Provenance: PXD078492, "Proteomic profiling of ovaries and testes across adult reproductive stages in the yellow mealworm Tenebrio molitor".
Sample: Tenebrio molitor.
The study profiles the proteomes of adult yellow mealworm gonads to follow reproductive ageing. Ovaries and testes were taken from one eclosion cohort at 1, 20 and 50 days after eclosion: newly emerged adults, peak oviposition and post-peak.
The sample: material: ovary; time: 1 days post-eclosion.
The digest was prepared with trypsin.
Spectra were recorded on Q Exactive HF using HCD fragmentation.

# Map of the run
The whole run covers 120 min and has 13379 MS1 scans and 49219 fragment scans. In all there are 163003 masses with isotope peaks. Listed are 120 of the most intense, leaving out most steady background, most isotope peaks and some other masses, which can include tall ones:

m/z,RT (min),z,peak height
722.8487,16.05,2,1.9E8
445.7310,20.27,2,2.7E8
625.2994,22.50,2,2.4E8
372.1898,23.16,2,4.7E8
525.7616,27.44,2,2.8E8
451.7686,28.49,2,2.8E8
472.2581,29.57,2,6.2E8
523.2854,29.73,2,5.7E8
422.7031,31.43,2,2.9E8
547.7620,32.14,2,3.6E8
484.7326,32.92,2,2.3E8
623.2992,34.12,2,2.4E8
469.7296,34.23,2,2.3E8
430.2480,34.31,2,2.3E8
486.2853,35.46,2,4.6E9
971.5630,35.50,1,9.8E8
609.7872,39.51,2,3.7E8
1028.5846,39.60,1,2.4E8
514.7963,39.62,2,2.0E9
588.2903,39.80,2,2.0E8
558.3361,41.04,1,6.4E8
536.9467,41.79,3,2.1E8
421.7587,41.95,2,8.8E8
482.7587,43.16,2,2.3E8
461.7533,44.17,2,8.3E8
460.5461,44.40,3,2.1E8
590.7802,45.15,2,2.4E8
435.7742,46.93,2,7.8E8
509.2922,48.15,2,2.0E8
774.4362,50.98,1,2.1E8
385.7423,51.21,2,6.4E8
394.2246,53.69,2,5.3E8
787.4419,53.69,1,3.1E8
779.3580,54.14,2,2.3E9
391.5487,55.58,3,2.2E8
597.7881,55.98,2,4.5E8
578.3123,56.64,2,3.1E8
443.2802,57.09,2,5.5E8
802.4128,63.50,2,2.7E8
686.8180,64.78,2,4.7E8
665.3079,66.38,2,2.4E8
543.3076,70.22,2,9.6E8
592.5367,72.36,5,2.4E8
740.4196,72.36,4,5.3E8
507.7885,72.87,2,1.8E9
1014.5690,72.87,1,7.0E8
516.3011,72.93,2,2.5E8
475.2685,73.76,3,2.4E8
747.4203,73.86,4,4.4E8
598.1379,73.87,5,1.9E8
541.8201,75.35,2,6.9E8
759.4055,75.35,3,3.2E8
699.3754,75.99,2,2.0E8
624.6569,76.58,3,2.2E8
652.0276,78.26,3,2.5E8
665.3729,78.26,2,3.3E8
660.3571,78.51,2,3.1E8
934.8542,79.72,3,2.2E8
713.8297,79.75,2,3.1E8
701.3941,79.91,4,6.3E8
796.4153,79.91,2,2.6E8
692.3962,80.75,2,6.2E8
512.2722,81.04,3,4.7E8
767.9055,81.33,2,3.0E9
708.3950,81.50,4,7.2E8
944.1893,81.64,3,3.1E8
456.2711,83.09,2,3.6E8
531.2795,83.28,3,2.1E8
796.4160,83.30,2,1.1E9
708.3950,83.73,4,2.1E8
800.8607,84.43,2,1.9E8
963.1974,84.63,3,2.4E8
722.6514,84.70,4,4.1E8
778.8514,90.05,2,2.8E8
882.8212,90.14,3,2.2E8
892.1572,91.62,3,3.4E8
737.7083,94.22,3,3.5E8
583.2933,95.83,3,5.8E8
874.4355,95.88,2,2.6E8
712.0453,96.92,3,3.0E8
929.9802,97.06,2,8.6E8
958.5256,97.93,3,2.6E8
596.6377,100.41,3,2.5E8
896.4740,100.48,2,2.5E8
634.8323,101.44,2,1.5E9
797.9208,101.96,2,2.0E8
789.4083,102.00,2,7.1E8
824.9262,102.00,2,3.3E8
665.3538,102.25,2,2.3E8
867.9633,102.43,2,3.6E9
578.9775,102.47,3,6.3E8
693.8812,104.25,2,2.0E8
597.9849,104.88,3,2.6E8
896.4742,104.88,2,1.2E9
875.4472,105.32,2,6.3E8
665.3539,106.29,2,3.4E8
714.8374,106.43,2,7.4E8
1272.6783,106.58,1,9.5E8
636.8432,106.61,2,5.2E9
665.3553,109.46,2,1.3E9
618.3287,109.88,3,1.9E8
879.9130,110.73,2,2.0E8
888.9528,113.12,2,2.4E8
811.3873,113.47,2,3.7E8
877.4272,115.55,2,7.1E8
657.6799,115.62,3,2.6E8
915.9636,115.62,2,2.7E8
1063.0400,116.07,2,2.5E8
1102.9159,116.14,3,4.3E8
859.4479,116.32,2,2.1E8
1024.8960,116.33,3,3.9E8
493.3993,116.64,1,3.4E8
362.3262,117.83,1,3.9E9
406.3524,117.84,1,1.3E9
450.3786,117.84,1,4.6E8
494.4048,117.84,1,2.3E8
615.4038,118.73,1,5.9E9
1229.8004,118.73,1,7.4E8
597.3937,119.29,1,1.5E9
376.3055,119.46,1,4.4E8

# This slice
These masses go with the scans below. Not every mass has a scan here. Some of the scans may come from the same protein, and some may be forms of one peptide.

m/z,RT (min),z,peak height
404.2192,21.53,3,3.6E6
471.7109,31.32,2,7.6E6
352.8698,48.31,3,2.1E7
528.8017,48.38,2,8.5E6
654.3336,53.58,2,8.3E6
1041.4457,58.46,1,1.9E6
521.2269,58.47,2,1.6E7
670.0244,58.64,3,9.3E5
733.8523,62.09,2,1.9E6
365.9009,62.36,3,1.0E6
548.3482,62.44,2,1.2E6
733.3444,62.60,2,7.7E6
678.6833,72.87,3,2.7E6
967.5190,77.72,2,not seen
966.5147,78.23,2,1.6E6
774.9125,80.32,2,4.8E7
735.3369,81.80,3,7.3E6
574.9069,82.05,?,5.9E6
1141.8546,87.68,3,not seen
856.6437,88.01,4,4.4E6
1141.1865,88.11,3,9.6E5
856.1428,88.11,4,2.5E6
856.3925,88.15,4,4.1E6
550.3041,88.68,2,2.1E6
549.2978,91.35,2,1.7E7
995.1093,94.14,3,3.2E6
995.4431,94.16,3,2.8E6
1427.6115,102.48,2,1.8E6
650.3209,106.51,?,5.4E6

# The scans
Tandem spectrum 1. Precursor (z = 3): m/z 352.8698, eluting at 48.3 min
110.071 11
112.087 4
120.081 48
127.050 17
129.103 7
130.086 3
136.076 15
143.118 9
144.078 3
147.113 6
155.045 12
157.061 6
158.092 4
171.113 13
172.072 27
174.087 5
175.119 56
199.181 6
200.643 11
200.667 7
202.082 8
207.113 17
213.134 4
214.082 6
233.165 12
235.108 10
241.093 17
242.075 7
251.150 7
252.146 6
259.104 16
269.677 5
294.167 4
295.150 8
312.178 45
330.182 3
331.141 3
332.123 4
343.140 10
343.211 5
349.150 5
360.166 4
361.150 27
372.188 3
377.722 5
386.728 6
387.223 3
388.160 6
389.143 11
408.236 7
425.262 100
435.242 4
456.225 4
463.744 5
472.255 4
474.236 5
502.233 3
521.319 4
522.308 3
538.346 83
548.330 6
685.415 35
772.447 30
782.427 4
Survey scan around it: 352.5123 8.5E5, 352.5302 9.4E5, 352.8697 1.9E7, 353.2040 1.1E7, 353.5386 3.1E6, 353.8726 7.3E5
First choice: LGNSFILHR
Estimated confidence: very high, 99%
Peak annotations:
| m/z | ion |
|---|---|
| 175.119 | y1 |
| 312.178 | y2 |
| 425.262 | y3 |
| 213.134 | y3^2 |
| 538.346 | y4 |
| 269.677 | y4^2 |
| 685.415 | y5 |
| 343.211 | y5^2 |
| 772.447 | y6 |
| 386.728 | y6^2 |
| 472.255 | y8^2 |
| 171.113 | b2 |
| 372.188 | b4 |
| 158.092 | y1-NH3 |
| 294.167 | y2-H2O |
| 295.150 | y2-NH3 |
| 408.236 | y3-NH3 |
| 521.319 | y4-NH3 |
| 377.722 | y6-H2O^2 |
| 463.744 | y8-NH3^2 |
| 502.233 | b5-NH3 |
| 143.118 | a2 |
| 144.078 | internal GN-CO |
| 172.072 | internal GN |
| 174.087 | internal NS-CO |
| 202.082 | internal NS |
| 207.113 | internal SF-CO |
| 235.108 | internal SF |
| 241.093 | internal GNS-H2O |
| 251.150 | internal LH |
| 259.104 | internal GNS |
| 331.141 | internal NSF-H2O |
| 349.150 | internal NSF |
| 110.071 | immonium H |
| 112.087 | immonium R-NH3 |
| 120.081 | immonium F |

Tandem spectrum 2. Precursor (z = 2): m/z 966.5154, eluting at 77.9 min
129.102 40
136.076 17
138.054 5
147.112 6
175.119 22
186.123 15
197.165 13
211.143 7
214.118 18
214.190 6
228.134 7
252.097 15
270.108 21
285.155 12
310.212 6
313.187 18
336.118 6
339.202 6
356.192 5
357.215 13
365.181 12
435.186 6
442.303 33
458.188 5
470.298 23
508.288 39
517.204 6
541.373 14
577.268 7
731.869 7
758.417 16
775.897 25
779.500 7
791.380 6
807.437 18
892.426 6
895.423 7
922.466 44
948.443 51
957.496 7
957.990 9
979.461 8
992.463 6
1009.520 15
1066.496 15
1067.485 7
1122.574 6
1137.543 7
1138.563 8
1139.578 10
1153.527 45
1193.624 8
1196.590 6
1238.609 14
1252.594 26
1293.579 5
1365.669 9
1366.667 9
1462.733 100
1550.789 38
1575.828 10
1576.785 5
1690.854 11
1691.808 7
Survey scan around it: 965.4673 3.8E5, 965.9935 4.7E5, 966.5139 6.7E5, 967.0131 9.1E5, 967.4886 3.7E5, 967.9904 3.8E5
First choice: KIDLPIVSSSTC(+57.02)QSQLR
Estimated confidence: very high, 99%
Peak annotations:
| m/z | ion |
|---|---|
| 175.119 | y1 |
| 791.380 | y6 |
| 892.426 | y7 |
| 979.461 | y8 |
| 1066.496 | y9 |
| 1153.527 | y10 |
| 577.268 | y10^2 |
| 1252.594 | y11 |
| 1365.669 | y12 |
| 1462.733 | y13 |
| 731.869 | y13^2 |
| 1575.828 | y14 |
| 1690.854 | y15 |
| 357.215 | b3 |
| 470.298 | b4 |
| 779.500 | b7 |
| 339.202 | b3-H2O |
| 214.190 | a2 |
| 442.303 | a4 |
| 957.496 | parent-H2O^2 |
| 957.990 | parent-NH3^2 |
| 310.212 | internal PIV |
| 1366.667 | y12 13C |

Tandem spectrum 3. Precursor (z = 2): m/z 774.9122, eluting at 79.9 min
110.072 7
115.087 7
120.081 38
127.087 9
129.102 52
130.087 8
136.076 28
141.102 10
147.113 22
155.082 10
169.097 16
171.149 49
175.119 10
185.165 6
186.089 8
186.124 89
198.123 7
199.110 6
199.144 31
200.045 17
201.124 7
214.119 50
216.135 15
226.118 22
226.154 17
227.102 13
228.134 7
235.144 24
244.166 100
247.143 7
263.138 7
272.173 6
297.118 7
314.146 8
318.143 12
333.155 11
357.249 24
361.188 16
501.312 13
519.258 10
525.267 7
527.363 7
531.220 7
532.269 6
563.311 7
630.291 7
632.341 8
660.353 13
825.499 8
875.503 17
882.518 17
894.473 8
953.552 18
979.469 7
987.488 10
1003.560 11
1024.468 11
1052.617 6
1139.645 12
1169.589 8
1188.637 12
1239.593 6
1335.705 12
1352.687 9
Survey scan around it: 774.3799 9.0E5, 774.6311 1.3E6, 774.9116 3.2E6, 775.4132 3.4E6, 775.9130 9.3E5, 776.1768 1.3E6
First choice: NVFGQQGQYAVIPK
Estimated confidence: very high, 99%
Peak annotations:
| m/z | ion |
|---|---|
| 147.113 | y1 |
| 244.166 | y2 |
| 357.249 | y3 |
| 875.503 | y8 |
| 1003.560 | y9 |
| 1188.637 | y11 |
| 1335.705 | y12 |
| 214.119 | b2 |
| 361.188 | b3 |
| 129.102 | y1-H2O |
| 130.087 | y1-NH3 |
| 226.154 | y2-H2O |
| 186.124 | a2 |
| 186.089 | internal GQ |
| 247.143 | internal VF |
| 314.146 | internal GQQ |
| 333.155 | internal FGQ |
| 120.081 | immonium F |
| 136.076 | immonium Y |

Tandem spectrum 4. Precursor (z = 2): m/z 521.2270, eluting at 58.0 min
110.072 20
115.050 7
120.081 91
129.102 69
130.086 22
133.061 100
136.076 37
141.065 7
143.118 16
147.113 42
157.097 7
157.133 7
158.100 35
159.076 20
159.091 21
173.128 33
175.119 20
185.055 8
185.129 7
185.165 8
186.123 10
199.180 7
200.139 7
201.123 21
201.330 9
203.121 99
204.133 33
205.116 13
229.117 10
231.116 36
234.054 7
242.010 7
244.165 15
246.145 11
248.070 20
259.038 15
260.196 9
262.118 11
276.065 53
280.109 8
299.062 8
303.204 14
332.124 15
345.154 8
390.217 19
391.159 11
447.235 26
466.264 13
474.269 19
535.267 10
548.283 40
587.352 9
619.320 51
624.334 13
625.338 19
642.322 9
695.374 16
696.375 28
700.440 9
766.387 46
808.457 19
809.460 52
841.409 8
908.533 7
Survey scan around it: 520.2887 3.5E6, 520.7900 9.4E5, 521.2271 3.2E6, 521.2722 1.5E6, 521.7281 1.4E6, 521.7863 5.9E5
First choice: DC(+57.02)FATGWGK
Estimated confidence: very high, 99%
Peak annotations:
| m/z | ion |
|---|---|
| 147.113 | y1 |
| 204.133 | y2 |
| 390.217 | y3 |
| 447.235 | y4 |
| 548.283 | y5 |
| 619.320 | y6 |
| 766.387 | y7 |
| 276.065 | b2 |
| 129.102 | y1-H2O |
| 130.086 | y1-NH3 |
| 186.123 | y2-H2O |
| 248.070 | a2 |
| 345.154 | internal TGW |
| 120.081 | immonium F |
| 159.091 | immonium W |
Further peaks fit a co-eluting peptide: MVLASAYGVK (2+), giving b2 231.116, y3 303.204, y4 466.264, y6 624.334, y7 695.374, y8 808.457

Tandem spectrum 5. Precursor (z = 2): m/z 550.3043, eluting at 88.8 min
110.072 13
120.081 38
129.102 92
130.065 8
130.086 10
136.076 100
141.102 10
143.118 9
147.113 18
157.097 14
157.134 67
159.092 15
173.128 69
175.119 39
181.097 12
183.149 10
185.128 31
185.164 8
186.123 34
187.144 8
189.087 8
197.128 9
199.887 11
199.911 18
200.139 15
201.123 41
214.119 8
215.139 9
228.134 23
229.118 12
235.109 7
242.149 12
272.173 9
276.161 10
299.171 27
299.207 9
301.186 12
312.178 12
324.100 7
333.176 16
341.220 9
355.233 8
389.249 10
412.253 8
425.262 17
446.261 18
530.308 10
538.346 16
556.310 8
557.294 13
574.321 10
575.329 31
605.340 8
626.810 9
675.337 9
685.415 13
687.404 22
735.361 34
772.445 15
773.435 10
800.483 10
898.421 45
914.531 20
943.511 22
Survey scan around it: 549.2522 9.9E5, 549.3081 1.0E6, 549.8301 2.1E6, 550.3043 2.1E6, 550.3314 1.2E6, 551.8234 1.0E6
Relative to scan 1, the neutral mass is about 43.01 Da heavier. Recurring here: scan 1's y1, y2, y3, y4, y5 and y6. Shifted by that mass: that scan's b2 to 214.119.
First choice: (+43.01)-LGNSFILHR
Estimated confidence: high, 85%
Close rivals: something unlisted - very low, 15%
Peak annotations:
| m/z | ion |
|---|---|
| 175.119 | y1 |
| 312.178 | y2 |
| 425.262 | y3 |
| 538.346 | y4 |
| 685.415 | y5 |
| 772.445 | y6 |
| 943.511 | y8 |
| 157.097 | b1 |
| 214.119 | b2 |
| 129.102 | a1 |
| 186.123 | a2 |
| 110.072 | immonium H |
| 120.081 | immonium F |

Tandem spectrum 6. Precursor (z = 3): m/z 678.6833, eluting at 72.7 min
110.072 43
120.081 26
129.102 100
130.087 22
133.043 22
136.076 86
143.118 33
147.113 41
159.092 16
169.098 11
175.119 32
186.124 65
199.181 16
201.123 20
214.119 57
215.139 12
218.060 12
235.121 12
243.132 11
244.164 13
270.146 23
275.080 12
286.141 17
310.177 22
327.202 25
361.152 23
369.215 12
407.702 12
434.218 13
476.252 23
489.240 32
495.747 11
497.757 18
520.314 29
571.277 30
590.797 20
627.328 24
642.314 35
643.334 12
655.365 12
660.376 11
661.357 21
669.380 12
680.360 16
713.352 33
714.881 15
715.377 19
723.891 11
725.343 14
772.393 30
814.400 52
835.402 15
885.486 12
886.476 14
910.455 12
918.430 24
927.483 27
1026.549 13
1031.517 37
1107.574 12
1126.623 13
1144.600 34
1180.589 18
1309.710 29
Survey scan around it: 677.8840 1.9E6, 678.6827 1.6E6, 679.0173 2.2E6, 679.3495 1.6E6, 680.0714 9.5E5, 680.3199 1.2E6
First choice: C(+57.02)GGSLIHPSVVLTAAHC(+57.02)VR
Estimated confidence: very high, 99%
Peak annotations:
| m/z | ion |
|---|---|
| 175.119 | y1 |
| 434.218 | y3 |
| 571.277 | y4 |
| 286.141 | y4^2 |
| 642.314 | y5 |
| 713.352 | y6 |
| 814.400 | y7 |
| 407.702 | y7^2 |
| 927.483 | y8 |
| 1026.549 | y9 |
| 1309.710 | y12 |
| 655.365 | y12^2 |
| 723.891 | y13^2 |
| 218.060 | b2 |
| 275.080 | b3 |
| 725.343 | b7 |
| 1107.574 | b11 |
| 661.357 | b13^2 |
| 910.455 | y8-NH3 |
| 714.881 | y13-H2O^2 |
| 715.377 | y13-NH3^2 |
| 495.747 | b10-H2O^2 |
| 133.043 | a1 |
| 110.072 | immonium H |

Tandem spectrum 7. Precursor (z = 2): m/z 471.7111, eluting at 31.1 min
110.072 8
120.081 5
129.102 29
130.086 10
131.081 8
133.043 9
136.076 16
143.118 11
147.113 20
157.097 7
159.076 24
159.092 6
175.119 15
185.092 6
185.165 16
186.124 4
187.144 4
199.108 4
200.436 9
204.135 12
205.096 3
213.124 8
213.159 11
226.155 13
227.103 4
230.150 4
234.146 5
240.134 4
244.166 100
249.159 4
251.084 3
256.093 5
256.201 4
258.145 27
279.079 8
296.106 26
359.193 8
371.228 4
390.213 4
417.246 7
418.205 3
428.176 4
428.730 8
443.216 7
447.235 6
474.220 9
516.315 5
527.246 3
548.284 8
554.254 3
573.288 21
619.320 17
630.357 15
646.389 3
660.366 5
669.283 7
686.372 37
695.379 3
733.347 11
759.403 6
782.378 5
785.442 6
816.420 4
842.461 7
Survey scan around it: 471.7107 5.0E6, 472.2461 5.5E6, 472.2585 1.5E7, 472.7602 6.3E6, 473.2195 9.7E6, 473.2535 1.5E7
First choice: C(+57.02)YATGWGK
Estimated confidence: very high, 99%
Peak annotations:
| m/z | ion |
|---|---|
| 147.113 | y1 |
| 204.135 | y2 |
| 390.213 | y3 |
| 447.235 | y4 |
| 548.284 | y5 |
| 619.320 | y6 |
| 782.378 | y7 |
| 129.102 | y1-H2O |
| 130.086 | y1-NH3 |
| 186.124 | y2-H2O |
| 133.043 | a1 |
| 296.106 | a2 |
| 136.076 | immonium Y |
| 159.092 | immonium W |
Further peaks fit a co-eluting peptide: TGVLVDDPK (2+), giving b2 159.076, y2 244.166, b3 258.145, y3 359.193, b4 371.228, y4 474.220, y5 573.288, y6 686.372, y7 785.442, y8 842.461

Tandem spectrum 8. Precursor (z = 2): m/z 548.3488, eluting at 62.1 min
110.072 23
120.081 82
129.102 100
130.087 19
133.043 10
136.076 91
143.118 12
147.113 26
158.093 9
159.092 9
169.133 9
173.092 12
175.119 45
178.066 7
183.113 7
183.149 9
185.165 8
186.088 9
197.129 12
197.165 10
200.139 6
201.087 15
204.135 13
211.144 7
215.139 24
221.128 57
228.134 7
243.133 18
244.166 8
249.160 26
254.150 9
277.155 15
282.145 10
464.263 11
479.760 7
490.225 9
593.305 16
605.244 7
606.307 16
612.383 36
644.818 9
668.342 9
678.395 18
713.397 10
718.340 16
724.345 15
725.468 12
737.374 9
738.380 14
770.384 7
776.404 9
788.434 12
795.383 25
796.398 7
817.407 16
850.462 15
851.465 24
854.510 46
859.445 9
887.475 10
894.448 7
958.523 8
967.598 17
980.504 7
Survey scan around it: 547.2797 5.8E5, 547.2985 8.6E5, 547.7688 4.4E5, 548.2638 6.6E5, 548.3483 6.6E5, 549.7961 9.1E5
First choice: KIELPLVQR
Estimated confidence: high, 90%
Peak annotations:
| m/z | ion |
|---|---|
| 175.119 | y1 |
| 612.383 | y5 |
| 725.468 | y6 |
| 854.510 | y7 |
| 967.598 | y8 |
| 158.093 | y1-NH3 |

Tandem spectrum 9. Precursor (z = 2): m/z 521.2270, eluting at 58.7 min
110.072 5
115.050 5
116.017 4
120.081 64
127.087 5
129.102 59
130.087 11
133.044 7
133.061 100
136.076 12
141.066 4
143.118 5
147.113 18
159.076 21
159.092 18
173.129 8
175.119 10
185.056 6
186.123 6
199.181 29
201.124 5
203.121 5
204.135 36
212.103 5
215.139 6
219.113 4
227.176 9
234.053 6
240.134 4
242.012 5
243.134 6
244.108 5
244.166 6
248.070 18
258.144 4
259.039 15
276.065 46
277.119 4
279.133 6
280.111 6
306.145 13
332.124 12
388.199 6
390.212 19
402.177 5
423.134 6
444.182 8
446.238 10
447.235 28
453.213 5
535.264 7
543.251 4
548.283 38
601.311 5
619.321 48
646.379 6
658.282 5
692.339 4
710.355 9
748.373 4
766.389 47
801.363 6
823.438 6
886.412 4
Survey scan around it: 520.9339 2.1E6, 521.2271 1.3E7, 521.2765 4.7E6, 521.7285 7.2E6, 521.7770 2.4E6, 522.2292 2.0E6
Same precursor as scan 4. The peaks in common include scan 4's b2, y1, y2, y3, y4, y5, y6 and y7.
First choice: DC(+57.02)FATGWGK
Estimated confidence: very high, 99%
Peak annotations:
| m/z | ion |
|---|---|
| 147.113 | y1 |
| 204.135 | y2 |
| 390.212 | y3 |
| 447.235 | y4 |
| 548.283 | y5 |
| 619.321 | y6 |
| 766.389 | y7 |
| 276.065 | b2 |
| 423.134 | b3 |
| 129.102 | y1-H2O |
| 130.087 | y1-NH3 |
| 186.123 | y2-H2O |
| 601.311 | y6-H2O |
| 748.373 | y7-H2O |
| 248.070 | a2 |
| 141.066 | internal TG-H2O |
| 159.076 | internal TG |
| 219.113 | internal FA |
| 244.108 | internal GW |
| 402.177 | internal TGWG |
| 120.081 | immonium F |
| 133.044 | immonium C(cam) |
| 159.092 | immonium W |

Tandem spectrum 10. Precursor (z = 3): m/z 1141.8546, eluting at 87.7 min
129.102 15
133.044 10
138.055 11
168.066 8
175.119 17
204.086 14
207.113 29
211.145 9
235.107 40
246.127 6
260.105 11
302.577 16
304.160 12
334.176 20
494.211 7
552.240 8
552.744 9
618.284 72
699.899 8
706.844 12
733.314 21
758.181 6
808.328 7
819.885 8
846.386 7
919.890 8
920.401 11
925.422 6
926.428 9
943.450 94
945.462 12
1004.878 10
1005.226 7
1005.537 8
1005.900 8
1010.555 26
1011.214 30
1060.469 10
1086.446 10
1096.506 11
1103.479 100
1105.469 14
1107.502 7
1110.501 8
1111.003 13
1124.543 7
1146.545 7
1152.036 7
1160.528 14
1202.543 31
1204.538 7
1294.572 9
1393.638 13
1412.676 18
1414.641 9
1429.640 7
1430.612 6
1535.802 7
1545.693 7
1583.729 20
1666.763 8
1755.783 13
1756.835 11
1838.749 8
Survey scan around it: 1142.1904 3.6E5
First choice: SFVC(+57.02)AGGEKDKDVC(+57.02)IGDGGGPLVC(+57.02)PIDGQEER at M+2
Estimated confidence: very high, 99%
Peak annotations:
| m/z | ion |
|---|---|
| 175.119 | y1 |
| 304.160 | y2 |
| 618.284 | y5 |
| 733.314 | y6 |
| 846.386 | y7 |
| 943.450 | y8 |
| 1103.479 | y9 |
| 552.240 | y9^2 |
| 1202.543 | y10 |
| 1412.676 | y12 |
| 706.844 | y12^2 |
| 1583.729 | y15 |
| 1755.783 | y17 |
| 235.107 | b2 |
| 334.176 | b3 |
| 494.211 | b4 |
| 808.328 | b8 |
| 1294.572 | b12 |
| 1393.638 | b13 |
| 1666.763 | b15 |
| 919.890 | b17^2 |
| 1110.501 | b22^2 |
| 925.422 | y8-H2O |
| 926.428 | y8-NH3 |
| 1086.446 | y9-NH3 |
| 207.113 | a2 |
| 211.145 | internal PL |
| 260.105 | internal VC(+57.02) |
| 133.044 | immonium C(cam) |
| 552.744 | y9^2 13C |
| 1111.003 | b22^2 13C |

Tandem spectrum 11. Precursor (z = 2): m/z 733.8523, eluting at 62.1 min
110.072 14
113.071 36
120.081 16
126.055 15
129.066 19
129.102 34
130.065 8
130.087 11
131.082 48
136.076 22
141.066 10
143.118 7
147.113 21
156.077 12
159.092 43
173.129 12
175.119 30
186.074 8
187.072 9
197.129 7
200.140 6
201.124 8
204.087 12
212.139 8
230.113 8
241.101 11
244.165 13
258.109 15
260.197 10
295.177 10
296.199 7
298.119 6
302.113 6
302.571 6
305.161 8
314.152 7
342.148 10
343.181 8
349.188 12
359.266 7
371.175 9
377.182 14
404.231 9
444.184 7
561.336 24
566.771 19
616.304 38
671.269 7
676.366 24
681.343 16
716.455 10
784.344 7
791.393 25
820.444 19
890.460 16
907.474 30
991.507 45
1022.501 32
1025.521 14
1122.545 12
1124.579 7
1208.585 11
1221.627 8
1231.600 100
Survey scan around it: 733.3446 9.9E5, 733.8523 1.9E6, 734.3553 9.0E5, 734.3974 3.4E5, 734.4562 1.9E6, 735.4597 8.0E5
First choice: AGEWDSSGTSEVLK at M+1
Estimated confidence: high, 90%
Peak annotations:
| m/z | ion |
|---|---|
| 147.113 | y1 |
| 260.197 | y2 |
| 359.266 | y3 |
| 820.444 | y8 |
| 907.474 | y9 |
| 1022.501 | y10 |
| 1208.585 | y11 |
| 129.066 | b2 |
| 258.109 | b3 |
| 444.184 | b4 |
| 129.102 | y1-H2O |
| 130.087 | y1-NH3 |
| 230.113 | a3 |
| 159.092 | immonium W |

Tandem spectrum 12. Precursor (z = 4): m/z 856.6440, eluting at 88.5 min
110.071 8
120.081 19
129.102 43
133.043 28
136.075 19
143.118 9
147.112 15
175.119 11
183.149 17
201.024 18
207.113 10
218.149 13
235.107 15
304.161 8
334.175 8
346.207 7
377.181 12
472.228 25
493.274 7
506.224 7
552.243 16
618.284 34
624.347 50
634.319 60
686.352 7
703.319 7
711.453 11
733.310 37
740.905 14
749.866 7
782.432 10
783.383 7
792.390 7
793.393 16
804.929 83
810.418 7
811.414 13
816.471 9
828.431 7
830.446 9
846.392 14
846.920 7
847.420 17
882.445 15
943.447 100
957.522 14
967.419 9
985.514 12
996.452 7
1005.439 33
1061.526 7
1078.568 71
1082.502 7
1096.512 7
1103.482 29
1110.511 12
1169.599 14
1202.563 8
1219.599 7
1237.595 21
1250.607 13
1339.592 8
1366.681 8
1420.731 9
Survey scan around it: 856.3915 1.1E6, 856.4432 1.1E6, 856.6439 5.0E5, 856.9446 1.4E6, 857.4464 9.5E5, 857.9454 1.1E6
First choice: SFVC(+57.02)AGGEKDKDVC(+57.02)IGDGGGPLVC(+57.02)PIDGQEER at M+2
Estimated confidence: high, 90%
Peak annotations:
| m/z | ion |
|---|---|
| 175.119 | y1 |
| 304.161 | y2 |
| 618.284 | y5 |
| 733.310 | y6 |
| 846.392 | y7 |
| 943.447 | y8 |
| 472.228 | y8^2 |
| 1103.482 | y9 |
| 552.243 | y9^2 |
| 235.107 | b2 |
| 334.175 | b3 |
| 1005.439 | b20^2 |
| 1110.511 | b22^2 |
| 783.383 | y15-H2O^2 |
| 207.113 | a2 |
| 120.081 | immonium F |
| 133.043 | immonium C(cam) |

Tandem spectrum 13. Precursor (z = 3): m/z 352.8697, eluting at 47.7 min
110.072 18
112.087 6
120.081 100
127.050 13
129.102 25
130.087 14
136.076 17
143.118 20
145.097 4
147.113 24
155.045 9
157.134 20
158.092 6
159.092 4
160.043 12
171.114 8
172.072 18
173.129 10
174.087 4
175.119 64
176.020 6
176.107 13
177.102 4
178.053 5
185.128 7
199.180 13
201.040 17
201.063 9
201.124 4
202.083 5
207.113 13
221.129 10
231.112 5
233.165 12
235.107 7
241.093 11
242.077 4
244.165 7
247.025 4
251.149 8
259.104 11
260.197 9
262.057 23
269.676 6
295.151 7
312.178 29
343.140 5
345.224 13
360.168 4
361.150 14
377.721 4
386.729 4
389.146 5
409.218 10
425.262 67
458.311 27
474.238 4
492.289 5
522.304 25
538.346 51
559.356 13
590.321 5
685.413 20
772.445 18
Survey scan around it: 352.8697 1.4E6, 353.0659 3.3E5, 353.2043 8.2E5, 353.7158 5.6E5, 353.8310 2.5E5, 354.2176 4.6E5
Same precursor as scan 1. Recurring here: that scan's y1, y2, y3, y4, y4^2, y5, y6 and y6^2.
First choice: LGNSFILHR
Estimated confidence: very high, 99%
Peak annotations:
| m/z | ion |
|---|---|
| 175.119 | y1 |
| 312.178 | y2 |
| 425.262 | y3 |
| 538.346 | y4 |
| 269.676 | y4^2 |
| 685.413 | y5 |
| 772.445 | y6 |
| 386.729 | y6^2 |
| 171.114 | b2 |
| 158.092 | y1-NH3 |
| 295.151 | y2-NH3 |
| 377.721 | y6-H2O^2 |
| 143.118 | a2 |
| 172.072 | internal GN |
| 174.087 | internal NS-CO |
| 202.083 | internal NS |
| 207.113 | internal SF-CO |
| 235.107 | internal SF |
| 241.093 | internal GNS-H2O |
| 251.149 | internal LH |
| 259.104 | internal GNS |
| 110.072 | immonium H |
| 112.087 | immonium R-NH3 |
| 120.081 | immonium F |

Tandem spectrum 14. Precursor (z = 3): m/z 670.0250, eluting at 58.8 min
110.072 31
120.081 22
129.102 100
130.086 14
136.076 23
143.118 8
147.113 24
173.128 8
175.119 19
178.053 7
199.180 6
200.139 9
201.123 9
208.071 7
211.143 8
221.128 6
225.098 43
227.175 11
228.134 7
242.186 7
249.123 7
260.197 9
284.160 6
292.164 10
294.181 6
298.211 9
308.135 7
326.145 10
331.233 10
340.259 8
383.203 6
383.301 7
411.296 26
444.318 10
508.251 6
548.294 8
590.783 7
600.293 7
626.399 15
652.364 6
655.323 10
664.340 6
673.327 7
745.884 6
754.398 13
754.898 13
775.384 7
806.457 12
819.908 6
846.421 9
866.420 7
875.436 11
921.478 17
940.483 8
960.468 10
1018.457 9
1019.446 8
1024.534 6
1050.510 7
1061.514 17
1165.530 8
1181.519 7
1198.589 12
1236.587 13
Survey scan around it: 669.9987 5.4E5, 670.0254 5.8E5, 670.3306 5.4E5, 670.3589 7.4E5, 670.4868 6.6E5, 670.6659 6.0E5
First choice: KIQMPLVHTNAC(+57.02)QQALR
Estimated confidence: very high, 99%
Peak annotations:
| m/z | ion |
|---|---|
| 175.119 | y1 |
| 775.384 | y6 |
| 846.421 | y7 |
| 960.468 | y8 |
| 1061.514 | y9 |
| 1198.589 | y10 |
| 754.398 | y13^2 |
| 819.908 | y14^2 |
| 940.483 | y16^2 |
| 242.186 | b2 |
| 590.783 | y10-H2O^2 |
| 745.884 | y13-NH3^2 |
| 875.436 | y15-NH3^2 |
| 664.340 | parent-NH3^3 |
| 110.072 | immonium H |
| 754.898 | y13^2 13C |

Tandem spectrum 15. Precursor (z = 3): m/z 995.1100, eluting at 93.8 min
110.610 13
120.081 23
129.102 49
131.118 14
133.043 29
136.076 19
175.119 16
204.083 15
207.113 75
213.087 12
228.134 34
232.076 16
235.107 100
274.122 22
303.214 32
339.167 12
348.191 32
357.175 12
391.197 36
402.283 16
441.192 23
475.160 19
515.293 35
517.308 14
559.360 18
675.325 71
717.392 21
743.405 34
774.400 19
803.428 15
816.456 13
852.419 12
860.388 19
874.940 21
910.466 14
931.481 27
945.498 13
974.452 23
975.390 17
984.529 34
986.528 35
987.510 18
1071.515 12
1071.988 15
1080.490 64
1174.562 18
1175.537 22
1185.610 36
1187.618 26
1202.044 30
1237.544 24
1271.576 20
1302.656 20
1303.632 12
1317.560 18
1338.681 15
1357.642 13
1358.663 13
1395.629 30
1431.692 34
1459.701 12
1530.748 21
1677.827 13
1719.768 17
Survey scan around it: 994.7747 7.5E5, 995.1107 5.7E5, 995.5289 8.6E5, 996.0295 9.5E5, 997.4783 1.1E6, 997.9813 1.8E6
First choice: SFIC(+57.02)AGGEPDLDTC(+57.02)TGDGGSPLVC(+57.02)PDRK at M+2
Estimated confidence: very high, 99%
Peak annotations:
| m/z | ion |
|---|---|
| 303.214 | y2 |
| 515.293 | y4 |
| 675.325 | y5 |
| 774.400 | y6 |
| 984.529 | y8 |
| 1185.610 | y11 |
| 1357.642 | y13 |
| 1719.768 | y16 |
| 860.388 | y16^2 |
| 974.452 | y18^2 |
| 1080.490 | y20^2 |
| 1202.044 | y23^2 |
| 1237.544 | y24^2 |
| 1317.560 | y25^2 |
| 235.107 | b2 |
| 348.191 | b3 |
| 129.102 | y1-H2O |
| 1071.988 | y20-NH3^2 |
| 207.113 | a2 |
| 213.087 | internal PD |
| 232.076 | internal C(+57.02)A |
| 274.122 | internal IC(+57.02) |
| 120.081 | immonium F |
| 133.043 | immonium C(cam) |

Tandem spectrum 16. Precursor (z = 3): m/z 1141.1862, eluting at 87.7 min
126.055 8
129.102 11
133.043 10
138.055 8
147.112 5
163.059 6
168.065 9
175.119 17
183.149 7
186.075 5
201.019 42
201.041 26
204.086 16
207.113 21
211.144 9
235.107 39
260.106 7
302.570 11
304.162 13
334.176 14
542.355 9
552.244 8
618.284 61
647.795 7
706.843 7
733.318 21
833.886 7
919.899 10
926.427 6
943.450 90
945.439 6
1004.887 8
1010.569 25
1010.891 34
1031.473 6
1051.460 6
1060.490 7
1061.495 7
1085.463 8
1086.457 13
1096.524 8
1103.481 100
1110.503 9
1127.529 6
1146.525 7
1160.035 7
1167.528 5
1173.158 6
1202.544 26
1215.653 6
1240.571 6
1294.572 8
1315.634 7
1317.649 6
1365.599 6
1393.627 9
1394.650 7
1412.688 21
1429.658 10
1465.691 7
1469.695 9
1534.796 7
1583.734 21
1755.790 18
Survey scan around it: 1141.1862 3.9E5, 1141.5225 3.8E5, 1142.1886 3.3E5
First choice: SFVC(+57.02)AGGEKDKDVC(+57.02)IGDGGGPLVC(+57.02)PIDGQEER
Estimated confidence: very high, 99%
Peak annotations:
| m/z | ion |
|---|---|
| 175.119 | y1 |
| 304.162 | y2 |
| 618.284 | y5 |
| 733.318 | y6 |
| 943.450 | y8 |
| 1103.481 | y9 |
| 552.244 | y9^2 |
| 1202.544 | y10 |
| 1315.634 | y11 |
| 1412.688 | y12 |
| 706.843 | y12^2 |
| 1469.695 | y13 |
| 1583.734 | y15 |
| 1755.790 | y17 |
| 235.107 | b2 |
| 334.176 | b3 |
| 1051.460 | b10 |
| 1294.572 | b12 |
| 647.795 | b12^2 |
| 1393.627 | b13 |
| 833.886 | b15^2 |
| 919.899 | b17^2 |
| 1110.503 | b22^2 |
| 1160.035 | b23^2 |
| 926.427 | y8-NH3 |
| 1085.463 | y9-H2O |
| 1086.457 | y9-NH3 |
| 1394.650 | y12-H2O |
| 207.113 | a2 |
| 183.149 | internal PL-CO |
| 211.144 | internal PL |
| 260.106 | internal VC(+57.02) |
| 133.043 | immonium C(cam) |

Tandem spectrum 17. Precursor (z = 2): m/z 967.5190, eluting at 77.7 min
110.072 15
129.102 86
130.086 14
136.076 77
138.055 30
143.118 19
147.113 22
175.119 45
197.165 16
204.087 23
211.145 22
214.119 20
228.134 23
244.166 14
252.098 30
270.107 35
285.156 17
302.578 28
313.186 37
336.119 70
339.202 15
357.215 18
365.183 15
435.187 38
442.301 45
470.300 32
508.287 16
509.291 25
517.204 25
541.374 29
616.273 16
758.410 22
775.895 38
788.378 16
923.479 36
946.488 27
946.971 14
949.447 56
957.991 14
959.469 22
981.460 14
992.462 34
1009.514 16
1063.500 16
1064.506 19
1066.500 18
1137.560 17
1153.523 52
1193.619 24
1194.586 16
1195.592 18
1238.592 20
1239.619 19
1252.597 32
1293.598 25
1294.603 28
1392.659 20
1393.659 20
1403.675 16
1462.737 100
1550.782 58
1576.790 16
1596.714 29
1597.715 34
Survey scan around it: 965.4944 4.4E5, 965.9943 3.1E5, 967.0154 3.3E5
First choice: KIDLPIVSSSTC(+57.02)QSQLR at M+2
Estimated confidence: high, 90%
Peak annotations:
| m/z | ion |
|---|---|
| 175.119 | y1 |
| 1066.500 | y9 |
| 1153.523 | y10 |
| 1252.597 | y11 |
| 1462.737 | y13 |
| 357.215 | b3 |
| 470.300 | b4 |
| 339.202 | b3-H2O |
| 442.301 | a4 |

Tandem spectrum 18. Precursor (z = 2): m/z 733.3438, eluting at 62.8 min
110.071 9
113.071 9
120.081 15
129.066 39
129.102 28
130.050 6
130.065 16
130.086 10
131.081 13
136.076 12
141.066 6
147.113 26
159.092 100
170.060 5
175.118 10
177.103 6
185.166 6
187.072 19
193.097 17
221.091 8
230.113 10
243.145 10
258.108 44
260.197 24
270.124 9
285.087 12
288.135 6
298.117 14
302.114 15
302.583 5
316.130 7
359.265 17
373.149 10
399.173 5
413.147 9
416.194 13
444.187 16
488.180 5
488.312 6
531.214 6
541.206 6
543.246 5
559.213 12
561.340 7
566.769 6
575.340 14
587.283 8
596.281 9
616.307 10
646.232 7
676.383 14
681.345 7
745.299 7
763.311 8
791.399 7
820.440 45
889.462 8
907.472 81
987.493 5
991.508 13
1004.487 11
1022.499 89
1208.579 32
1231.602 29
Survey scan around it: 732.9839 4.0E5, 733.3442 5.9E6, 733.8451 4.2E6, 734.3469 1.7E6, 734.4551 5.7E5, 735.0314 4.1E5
First choice: AGEWDSSGTSEVLK
Estimated confidence: very high, 99%
Peak annotations:
| m/z | ion |
|---|---|
| 147.113 | y1 |
| 260.197 | y2 |
| 359.265 | y3 |
| 488.312 | y4 |
| 575.340 | y5 |
| 676.383 | y6 |
| 820.440 | y8 |
| 907.472 | y9 |
| 1022.499 | y10 |
| 1208.579 | y11 |
| 129.066 | b2 |
| 258.108 | b3 |
| 444.187 | b4 |
| 559.213 | b5 |
| 129.102 | y1-H2O |
| 130.086 | y1-NH3 |
| 889.462 | y9-H2O |
| 1004.487 | y10-H2O |
| 596.281 | y11-NH3^2 |
| 541.206 | b5-H2O |
| 230.113 | a3 |
| 416.194 | a4 |
| 187.072 | internal GE |
| 288.135 | internal EW-CO |
| 298.117 | internal EW-H2O |
| 302.114 | internal WD |
| 316.130 | internal EW |
| 373.149 | internal GEW |
| 488.180 | internal GEWD |
| 159.092 | immonium W |

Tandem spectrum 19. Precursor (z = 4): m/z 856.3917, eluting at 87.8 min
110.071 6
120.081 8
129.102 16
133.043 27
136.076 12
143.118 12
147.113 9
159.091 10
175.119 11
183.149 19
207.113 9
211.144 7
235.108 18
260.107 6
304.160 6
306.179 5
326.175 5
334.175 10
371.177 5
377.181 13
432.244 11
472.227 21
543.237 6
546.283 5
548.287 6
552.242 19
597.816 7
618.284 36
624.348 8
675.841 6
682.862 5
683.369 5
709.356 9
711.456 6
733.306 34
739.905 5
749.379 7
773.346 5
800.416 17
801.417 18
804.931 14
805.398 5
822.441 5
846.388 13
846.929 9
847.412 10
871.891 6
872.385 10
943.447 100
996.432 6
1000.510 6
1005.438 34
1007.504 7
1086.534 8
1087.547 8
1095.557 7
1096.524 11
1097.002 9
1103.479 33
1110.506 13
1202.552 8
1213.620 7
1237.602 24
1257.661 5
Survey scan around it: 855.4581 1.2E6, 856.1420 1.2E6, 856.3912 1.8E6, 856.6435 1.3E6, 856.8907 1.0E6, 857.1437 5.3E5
First choice: SFVC(+57.02)AGGEKDKDVC(+57.02)IGDGGGPLVC(+57.02)PIDGQEER at M+1
Estimated confidence: high, 90%
Peak annotations:
| m/z | ion |
|---|---|
| 175.119 | y1 |
| 304.160 | y2 |
| 618.284 | y5 |
| 733.306 | y6 |
| 846.388 | y7 |
| 943.447 | y8 |
| 472.227 | y8^2 |
| 1103.479 | y9 |
| 552.242 | y9^2 |
| 1202.552 | y10 |
| 235.108 | b2 |
| 334.175 | b3 |
| 1005.438 | b20^2 |
| 1110.506 | b22^2 |
| 543.237 | y9-H2O^2 |
| 996.432 | b20-H2O^2 |
| 207.113 | a2 |
| 306.179 | a3 |
| 183.149 | internal PL-CO |
| 211.144 | internal PL |
| 260.107 | internal VC(+57.02) |
| 371.177 | internal C(+57.02)PI |
| 120.081 | immonium F |
| 133.043 | immonium C(cam) |

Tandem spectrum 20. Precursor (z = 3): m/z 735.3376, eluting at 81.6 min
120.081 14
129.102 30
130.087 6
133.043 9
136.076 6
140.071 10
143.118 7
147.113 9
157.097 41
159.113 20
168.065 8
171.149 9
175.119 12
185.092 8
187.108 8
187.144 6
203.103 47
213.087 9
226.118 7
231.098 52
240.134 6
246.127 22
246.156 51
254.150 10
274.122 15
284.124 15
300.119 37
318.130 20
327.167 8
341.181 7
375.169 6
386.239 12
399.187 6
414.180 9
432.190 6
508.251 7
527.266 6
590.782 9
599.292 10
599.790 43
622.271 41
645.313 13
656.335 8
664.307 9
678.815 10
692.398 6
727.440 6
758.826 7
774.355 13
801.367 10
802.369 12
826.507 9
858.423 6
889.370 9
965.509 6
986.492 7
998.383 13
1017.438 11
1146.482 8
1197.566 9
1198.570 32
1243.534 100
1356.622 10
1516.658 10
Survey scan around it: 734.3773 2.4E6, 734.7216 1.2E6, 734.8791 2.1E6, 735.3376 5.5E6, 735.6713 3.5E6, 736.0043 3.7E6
First choice: TESVGTIC(+57.02)LPEQDEHFDAR
Estimated confidence: very high, 99%
Peak annotations:
| m/z | ion |
|---|---|
| 175.119 | y1 |
| 246.156 | y2 |
| 508.251 | y4 |
| 645.313 | y5 |
| 774.355 | y6 |
| 1017.438 | y8 |
| 1146.482 | y9 |
| 1243.534 | y10 |
| 622.271 | y10^2 |
| 1356.622 | y11 |
| 678.815 | y11^2 |
| 1516.658 | y12 |
| 758.826 | y12^2 |
| 231.098 | b2 |
| 318.130 | b3 |
| 213.087 | b2-H2O |
| 300.119 | b3-H2O |
| 399.187 | b4-H2O |
| 203.103 | a2 |
| 129.102 | internal VG-CO |
| 157.097 | internal VG |
| 159.113 | internal SV-CO |
| 187.108 | internal SV |
| 246.127 | internal IC(+57.02)-CO |
| 274.122 | internal IC(+57.02) |
| 375.169 | internal TIC(+57.02) |
| 414.180 | internal EHF |
| 432.190 | internal GTIC(+57.02) |
| 120.081 | immonium F |
| 133.043 | immonium C(cam) |

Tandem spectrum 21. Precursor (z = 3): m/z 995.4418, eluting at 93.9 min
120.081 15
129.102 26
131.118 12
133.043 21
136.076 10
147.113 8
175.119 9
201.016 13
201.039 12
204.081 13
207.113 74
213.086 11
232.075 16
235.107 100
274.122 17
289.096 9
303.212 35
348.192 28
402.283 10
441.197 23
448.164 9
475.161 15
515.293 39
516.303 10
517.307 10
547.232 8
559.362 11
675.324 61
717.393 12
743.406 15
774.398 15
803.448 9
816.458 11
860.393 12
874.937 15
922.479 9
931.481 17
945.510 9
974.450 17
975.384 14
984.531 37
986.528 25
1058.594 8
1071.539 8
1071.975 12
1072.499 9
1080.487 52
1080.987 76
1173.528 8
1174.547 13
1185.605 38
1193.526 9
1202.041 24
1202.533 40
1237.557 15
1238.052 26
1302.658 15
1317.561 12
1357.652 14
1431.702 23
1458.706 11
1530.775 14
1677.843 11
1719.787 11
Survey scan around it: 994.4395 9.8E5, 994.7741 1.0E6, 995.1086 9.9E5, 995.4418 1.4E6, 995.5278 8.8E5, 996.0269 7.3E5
First choice: SFIC(+57.02)AGGEPDLDTC(+57.02)TGDGGSPLVC(+57.02)PDRK at M+3
Estimated confidence: very high, 99%
Peak annotations:
| m/z | ion |
|---|---|
| 147.113 | y1 |
| 303.212 | y2 |
| 515.293 | y4 |
| 675.324 | y5 |
| 774.398 | y6 |
| 984.531 | y8 |
| 1185.605 | y11 |
| 1357.652 | y13 |
| 1458.706 | y14 |
| 1719.787 | y16 |
| 860.393 | y16^2 |
| 974.450 | y18^2 |
| 1080.487 | y20^2 |
| 1173.528 | y22^2 |
| 1202.041 | y23^2 |
| 1237.557 | y24^2 |
| 1317.561 | y25^2 |
| 235.107 | b2 |
| 348.192 | b3 |
| 129.102 | y1-H2O |
| 1071.975 | y20-NH3^2 |
| 1193.526 | y23-NH3^2 |
| 207.113 | a2 |
| 204.081 | internal C(+57.02)A-CO |
| 213.086 | internal PD |
| 232.075 | internal C(+57.02)A |
| 274.122 | internal IC(+57.02) |
| 289.096 | internal C(+57.02)AG |
| 441.197 | internal PDLD |
| 120.081 | immonium F |
| 133.043 | immonium C(cam) |
| 1080.987 | y20^2 13C |
| 1202.533 | y23^2 13C |
| 1238.052 | y24^2 13C |

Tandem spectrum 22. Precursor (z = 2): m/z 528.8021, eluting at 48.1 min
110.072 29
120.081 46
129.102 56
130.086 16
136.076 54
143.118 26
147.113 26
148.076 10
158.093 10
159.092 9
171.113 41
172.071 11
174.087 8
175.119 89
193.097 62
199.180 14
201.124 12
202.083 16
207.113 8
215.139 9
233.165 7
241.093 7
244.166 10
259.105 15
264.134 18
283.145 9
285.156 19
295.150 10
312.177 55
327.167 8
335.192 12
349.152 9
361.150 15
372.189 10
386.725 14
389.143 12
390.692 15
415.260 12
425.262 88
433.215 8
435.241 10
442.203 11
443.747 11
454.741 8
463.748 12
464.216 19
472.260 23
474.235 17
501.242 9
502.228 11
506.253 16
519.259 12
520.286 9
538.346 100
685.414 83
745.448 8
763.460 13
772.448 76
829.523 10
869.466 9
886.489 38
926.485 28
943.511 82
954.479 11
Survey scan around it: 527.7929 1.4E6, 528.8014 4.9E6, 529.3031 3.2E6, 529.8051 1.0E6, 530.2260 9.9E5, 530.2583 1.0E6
The same neutral mass as scan 1, at another charge and at about the same time. Recurring here: that scan's y1, y2, y3, y4, y5, y6, y6^2 and y8^2.
First choice: LGNSFILHR
Estimated confidence: very high, 99%
Peak annotations:
| m/z | ion |
|---|---|
| 175.119 | y1 |
| 312.177 | y2 |
| 425.262 | y3 |
| 538.346 | y4 |
| 685.414 | y5 |
| 772.448 | y6 |
| 386.725 | y6^2 |
| 886.489 | y7 |
| 443.747 | y7^2 |
| 943.511 | y8 |
| 472.260 | y8^2 |
| 171.113 | b2 |
| 285.156 | b3 |
| 372.189 | b4 |
| 519.259 | b5 |
| 158.093 | y1-NH3 |
| 295.150 | y2-NH3 |
| 869.466 | y7-NH3 |
| 926.485 | y8-NH3 |
| 463.748 | y8-NH3^2 |
| 501.242 | b5-H2O |
| 502.228 | b5-NH3 |
| 143.118 | a2 |
| 520.286 | parent-NH3^2 |
| 172.071 | internal GN |
| 174.087 | internal NS-CO |
| 202.083 | internal NS |
| 241.093 | internal GNS-H2O |
| 259.105 | internal GNS |
| 349.152 | internal NSF |
| 110.072 | immonium H |
| 120.081 | immonium F |

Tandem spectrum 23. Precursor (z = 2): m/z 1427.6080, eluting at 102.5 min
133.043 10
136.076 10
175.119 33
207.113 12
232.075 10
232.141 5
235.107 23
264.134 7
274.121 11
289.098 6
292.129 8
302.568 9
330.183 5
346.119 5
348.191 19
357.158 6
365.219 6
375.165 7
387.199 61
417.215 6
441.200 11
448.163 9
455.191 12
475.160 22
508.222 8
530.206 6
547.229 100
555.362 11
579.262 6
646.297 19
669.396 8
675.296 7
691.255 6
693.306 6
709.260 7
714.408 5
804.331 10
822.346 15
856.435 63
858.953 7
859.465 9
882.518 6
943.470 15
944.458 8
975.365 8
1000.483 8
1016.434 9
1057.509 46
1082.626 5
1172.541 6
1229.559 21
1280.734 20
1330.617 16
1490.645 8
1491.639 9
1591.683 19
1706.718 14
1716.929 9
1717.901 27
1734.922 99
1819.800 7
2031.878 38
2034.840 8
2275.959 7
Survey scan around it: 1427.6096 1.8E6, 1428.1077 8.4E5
First choice: SFIC(+57.02)AGGEPDLDTC(+57.02)TGDGGSPLVC(+57.02)PDR at M+1
Estimated confidence: very high, 99%
Peak annotations:
| m/z | ion |
|---|---|
| 175.119 | y1 |
| 387.199 | y3 |
| 547.229 | y4 |
| 646.297 | y5 |
| 856.435 | y7 |
| 943.470 | y8 |
| 1000.483 | y9 |
| 1057.509 | y10 |
| 1172.541 | y11 |
| 1229.559 | y12 |
| 1330.617 | y13 |
| 1490.645 | y14 |
| 1591.683 | y15 |
| 1706.718 | y16 |
| 1819.800 | y17 |
| 2031.878 | y19 |
| 1016.434 | y19^2 |
| 235.107 | b2 |
| 348.191 | b3 |
| 508.222 | b4 |
| 579.262 | b5 |
| 693.306 | b7 |
| 822.346 | b8 |
| 530.206 | y4-NH3 |
| 330.183 | b3-H2O |
| 675.296 | b7-H2O |
| 804.331 | b8-H2O |
| 207.113 | a2 |
| 232.075 | internal C(+57.02)A |
| 274.121 | internal IC(+57.02) |
| 289.098 | internal C(+57.02)AG |
| 346.119 | internal C(+57.02)AGG |
| 357.158 | internal VC(+57.02)P |
| 441.200 | internal PDLD |
| 133.043 | immonium C(cam) |
| 1491.639 | y14 13C |

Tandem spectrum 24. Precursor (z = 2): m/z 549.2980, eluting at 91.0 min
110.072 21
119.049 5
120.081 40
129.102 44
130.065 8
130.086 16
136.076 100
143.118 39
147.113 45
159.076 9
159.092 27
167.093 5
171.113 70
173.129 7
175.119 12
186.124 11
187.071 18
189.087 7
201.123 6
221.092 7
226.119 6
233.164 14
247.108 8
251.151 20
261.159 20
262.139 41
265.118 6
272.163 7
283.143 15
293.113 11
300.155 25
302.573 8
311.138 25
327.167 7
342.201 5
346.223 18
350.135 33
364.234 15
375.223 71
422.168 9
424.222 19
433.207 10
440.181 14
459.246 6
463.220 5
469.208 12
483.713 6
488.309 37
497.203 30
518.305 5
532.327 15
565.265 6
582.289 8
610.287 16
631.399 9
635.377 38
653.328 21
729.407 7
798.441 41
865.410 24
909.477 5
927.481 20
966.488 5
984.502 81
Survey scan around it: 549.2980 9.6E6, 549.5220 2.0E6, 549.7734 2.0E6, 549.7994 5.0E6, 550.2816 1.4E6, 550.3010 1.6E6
First choice: LGEYFILDK
Estimated confidence: very high, 99%
Peak annotations:
| m/z | ion |
|---|---|
| 147.113 | y1 |
| 262.139 | y2 |
| 375.223 | y3 |
| 488.309 | y4 |
| 635.377 | y5 |
| 798.441 | y6 |
| 927.481 | y7 |
| 984.502 | y8 |
| 171.113 | b2 |
| 300.155 | b3 |
| 463.220 | b4 |
| 610.287 | b5 |
| 129.102 | y1-H2O |
| 130.086 | y1-NH3 |
| 909.477 | y7-H2O |
| 966.488 | y8-H2O |
| 143.118 | a2 |
| 272.163 | a3 |
| 582.289 | a5 |
| 159.076 | internal GE-CO |
| 187.071 | internal GE |
| 233.164 | internal FI-CO |
| 261.159 | internal FI |
| 265.118 | internal EY-CO |
| 283.143 | internal YF-CO |
| 293.113 | internal EY |
| 311.138 | internal YF |
| 342.201 | internal ILD |
| 350.135 | internal GEY |
| 422.168 | internal EYF-H2O |
| 424.222 | internal YFI |
| 440.181 | internal EYF |
| 497.203 | internal GEYF |
| 120.081 | immonium F |
| 136.076 | immonium Y |

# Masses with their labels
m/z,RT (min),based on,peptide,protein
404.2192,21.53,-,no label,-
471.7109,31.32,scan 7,C(+57.02)YATGWGK,Phenoloxidase-activating factor 2 (A0A8J6H4W3)
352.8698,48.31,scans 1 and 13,LGNSFILHR,Phenoloxidase-activating factor 2 (A0A8J6H4W3)
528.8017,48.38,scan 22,LGNSFILHR,Phenoloxidase-activating factor 2 (A0A8J6H4W3)
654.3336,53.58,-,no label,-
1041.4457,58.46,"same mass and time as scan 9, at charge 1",DC(+57.02)FATGWGK,Phenoloxidase-activating factor 2 (A0A8J6H4W3)
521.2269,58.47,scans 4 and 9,DC(+57.02)FATGWGK,Phenoloxidase-activating factor 2 (A0A8J6H4W3)
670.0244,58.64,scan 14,KIQMPLVHTNAC(+57.02)QQALR,Phenoloxidase-activating factor 2 (A0A8J6H4W3)
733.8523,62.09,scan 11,AGEWDSSGTSEVLK at M+1,Phenoloxidase-activating factor 2 (A0A8J6H4W3)
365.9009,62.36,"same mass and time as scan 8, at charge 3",KIELPLVQR,Phenoloxidase-activating factor 2 (A0A8J6H4W3)
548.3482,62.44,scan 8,KIELPLVQR,Phenoloxidase-activating factor 2 (A0A8J6H4W3)
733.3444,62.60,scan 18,AGEWDSSGTSEVLK,Phenoloxidase-activating factor 2 (A0A8J6H4W3)
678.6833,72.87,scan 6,C(+57.02)GGSLIHPSVVLTAAHC(+57.02)VR,Phenoloxidase-activating factor 2 (A0A8J6H4W3)
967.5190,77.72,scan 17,KIDLPIVSSSTC(+57.02)QSQLR at M+2,Phenoloxidase-activating factor 2 (A0A8J6H4W3)
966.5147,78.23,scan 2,KIDLPIVSSSTC(+57.02)QSQLR,Phenoloxidase-activating factor 2 (A0A8J6H4W3)
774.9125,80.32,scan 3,NVFGQQGQYAVIPK,Phenoloxidase-activating factor 2 (A0A8J6H4W3)
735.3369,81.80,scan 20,TESVGTIC(+57.02)LPEQDEHFDAR,Phenoloxidase-activating factor 2 (A0A8J6H4W3)
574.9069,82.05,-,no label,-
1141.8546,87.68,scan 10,SFVC(+57.02)AGGEKDKDVC(+57.02)IGDGGGPLVC(+57.02)PIDGQEER at M+2,Phenoloxidase-activating factor 2 (A0A8J6H4W3)
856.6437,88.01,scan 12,SFVC(+57.02)AGGEKDKDVC(+57.02)IGDGGGPLVC(+57.02)PIDGQEER at M+2,Phenoloxidase-activating factor 2 (A0A8J6H4W3)
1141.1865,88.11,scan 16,SFVC(+57.02)AGGEKDKDVC(+57.02)IGDGGGPLVC(+57.02)PIDGQEER,Phenoloxidase-activating factor 2 (A0A8J6H4W3)
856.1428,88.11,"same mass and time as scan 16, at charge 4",SFVC(+57.02)AGGEKDKDVC(+57.02)IGDGGGPLVC(+57.02)PIDGQEER,Phenoloxidase-activating factor 2 (A0A8J6H4W3)
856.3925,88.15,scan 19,SFVC(+57.02)AGGEKDKDVC(+57.02)IGDGGGPLVC(+57.02)PIDGQEER at M+1,Phenoloxidase-activating factor 2 (A0A8J6H4W3)
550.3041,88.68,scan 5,(+43.01)-LGNSFILHR,Phenoloxidase-activating factor 2 (A0A8J6H4W3)
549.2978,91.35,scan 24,LGEYFILDK,Phenoloxidase-activating factor 2 (A0A8J6H4W3)
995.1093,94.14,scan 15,SFIC(+57.02)AGGEPDLDTC(+57.02)TGDGGSPLVC(+57.02)PDRK at M+2,Phenoloxidase-activating factor 2 (A0A8J6H4W3)
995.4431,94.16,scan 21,SFIC(+57.02)AGGEPDLDTC(+57.02)TGDGGSPLVC(+57.02)PDRK at M+3,Phenoloxidase-activating factor 2 (A0A8J6H4W3)
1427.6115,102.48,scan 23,SFIC(+57.02)AGGEPDLDTC(+57.02)TGDGGSPLVC(+57.02)PDR at M+1,Phenoloxidase-activating factor 2 (A0A8J6H4W3)
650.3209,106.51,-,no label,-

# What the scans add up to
- Scans 1, 2, 3, 4, 5, 6, 7, 8, 9, 10, 11, 12, 13, 14, 15, 16, 17, 18, 19, 20, 21, 22, 23 and 24: 14 peptides of Phenoloxidase-activating factor 2 (GEV33_014636, A0A8J6H4W3). These scans cover residues 294-352, 356-392, 843-861, 869-882, 940-947, 962-978, 982-1022 and 1237-1245 of its 1345 residues.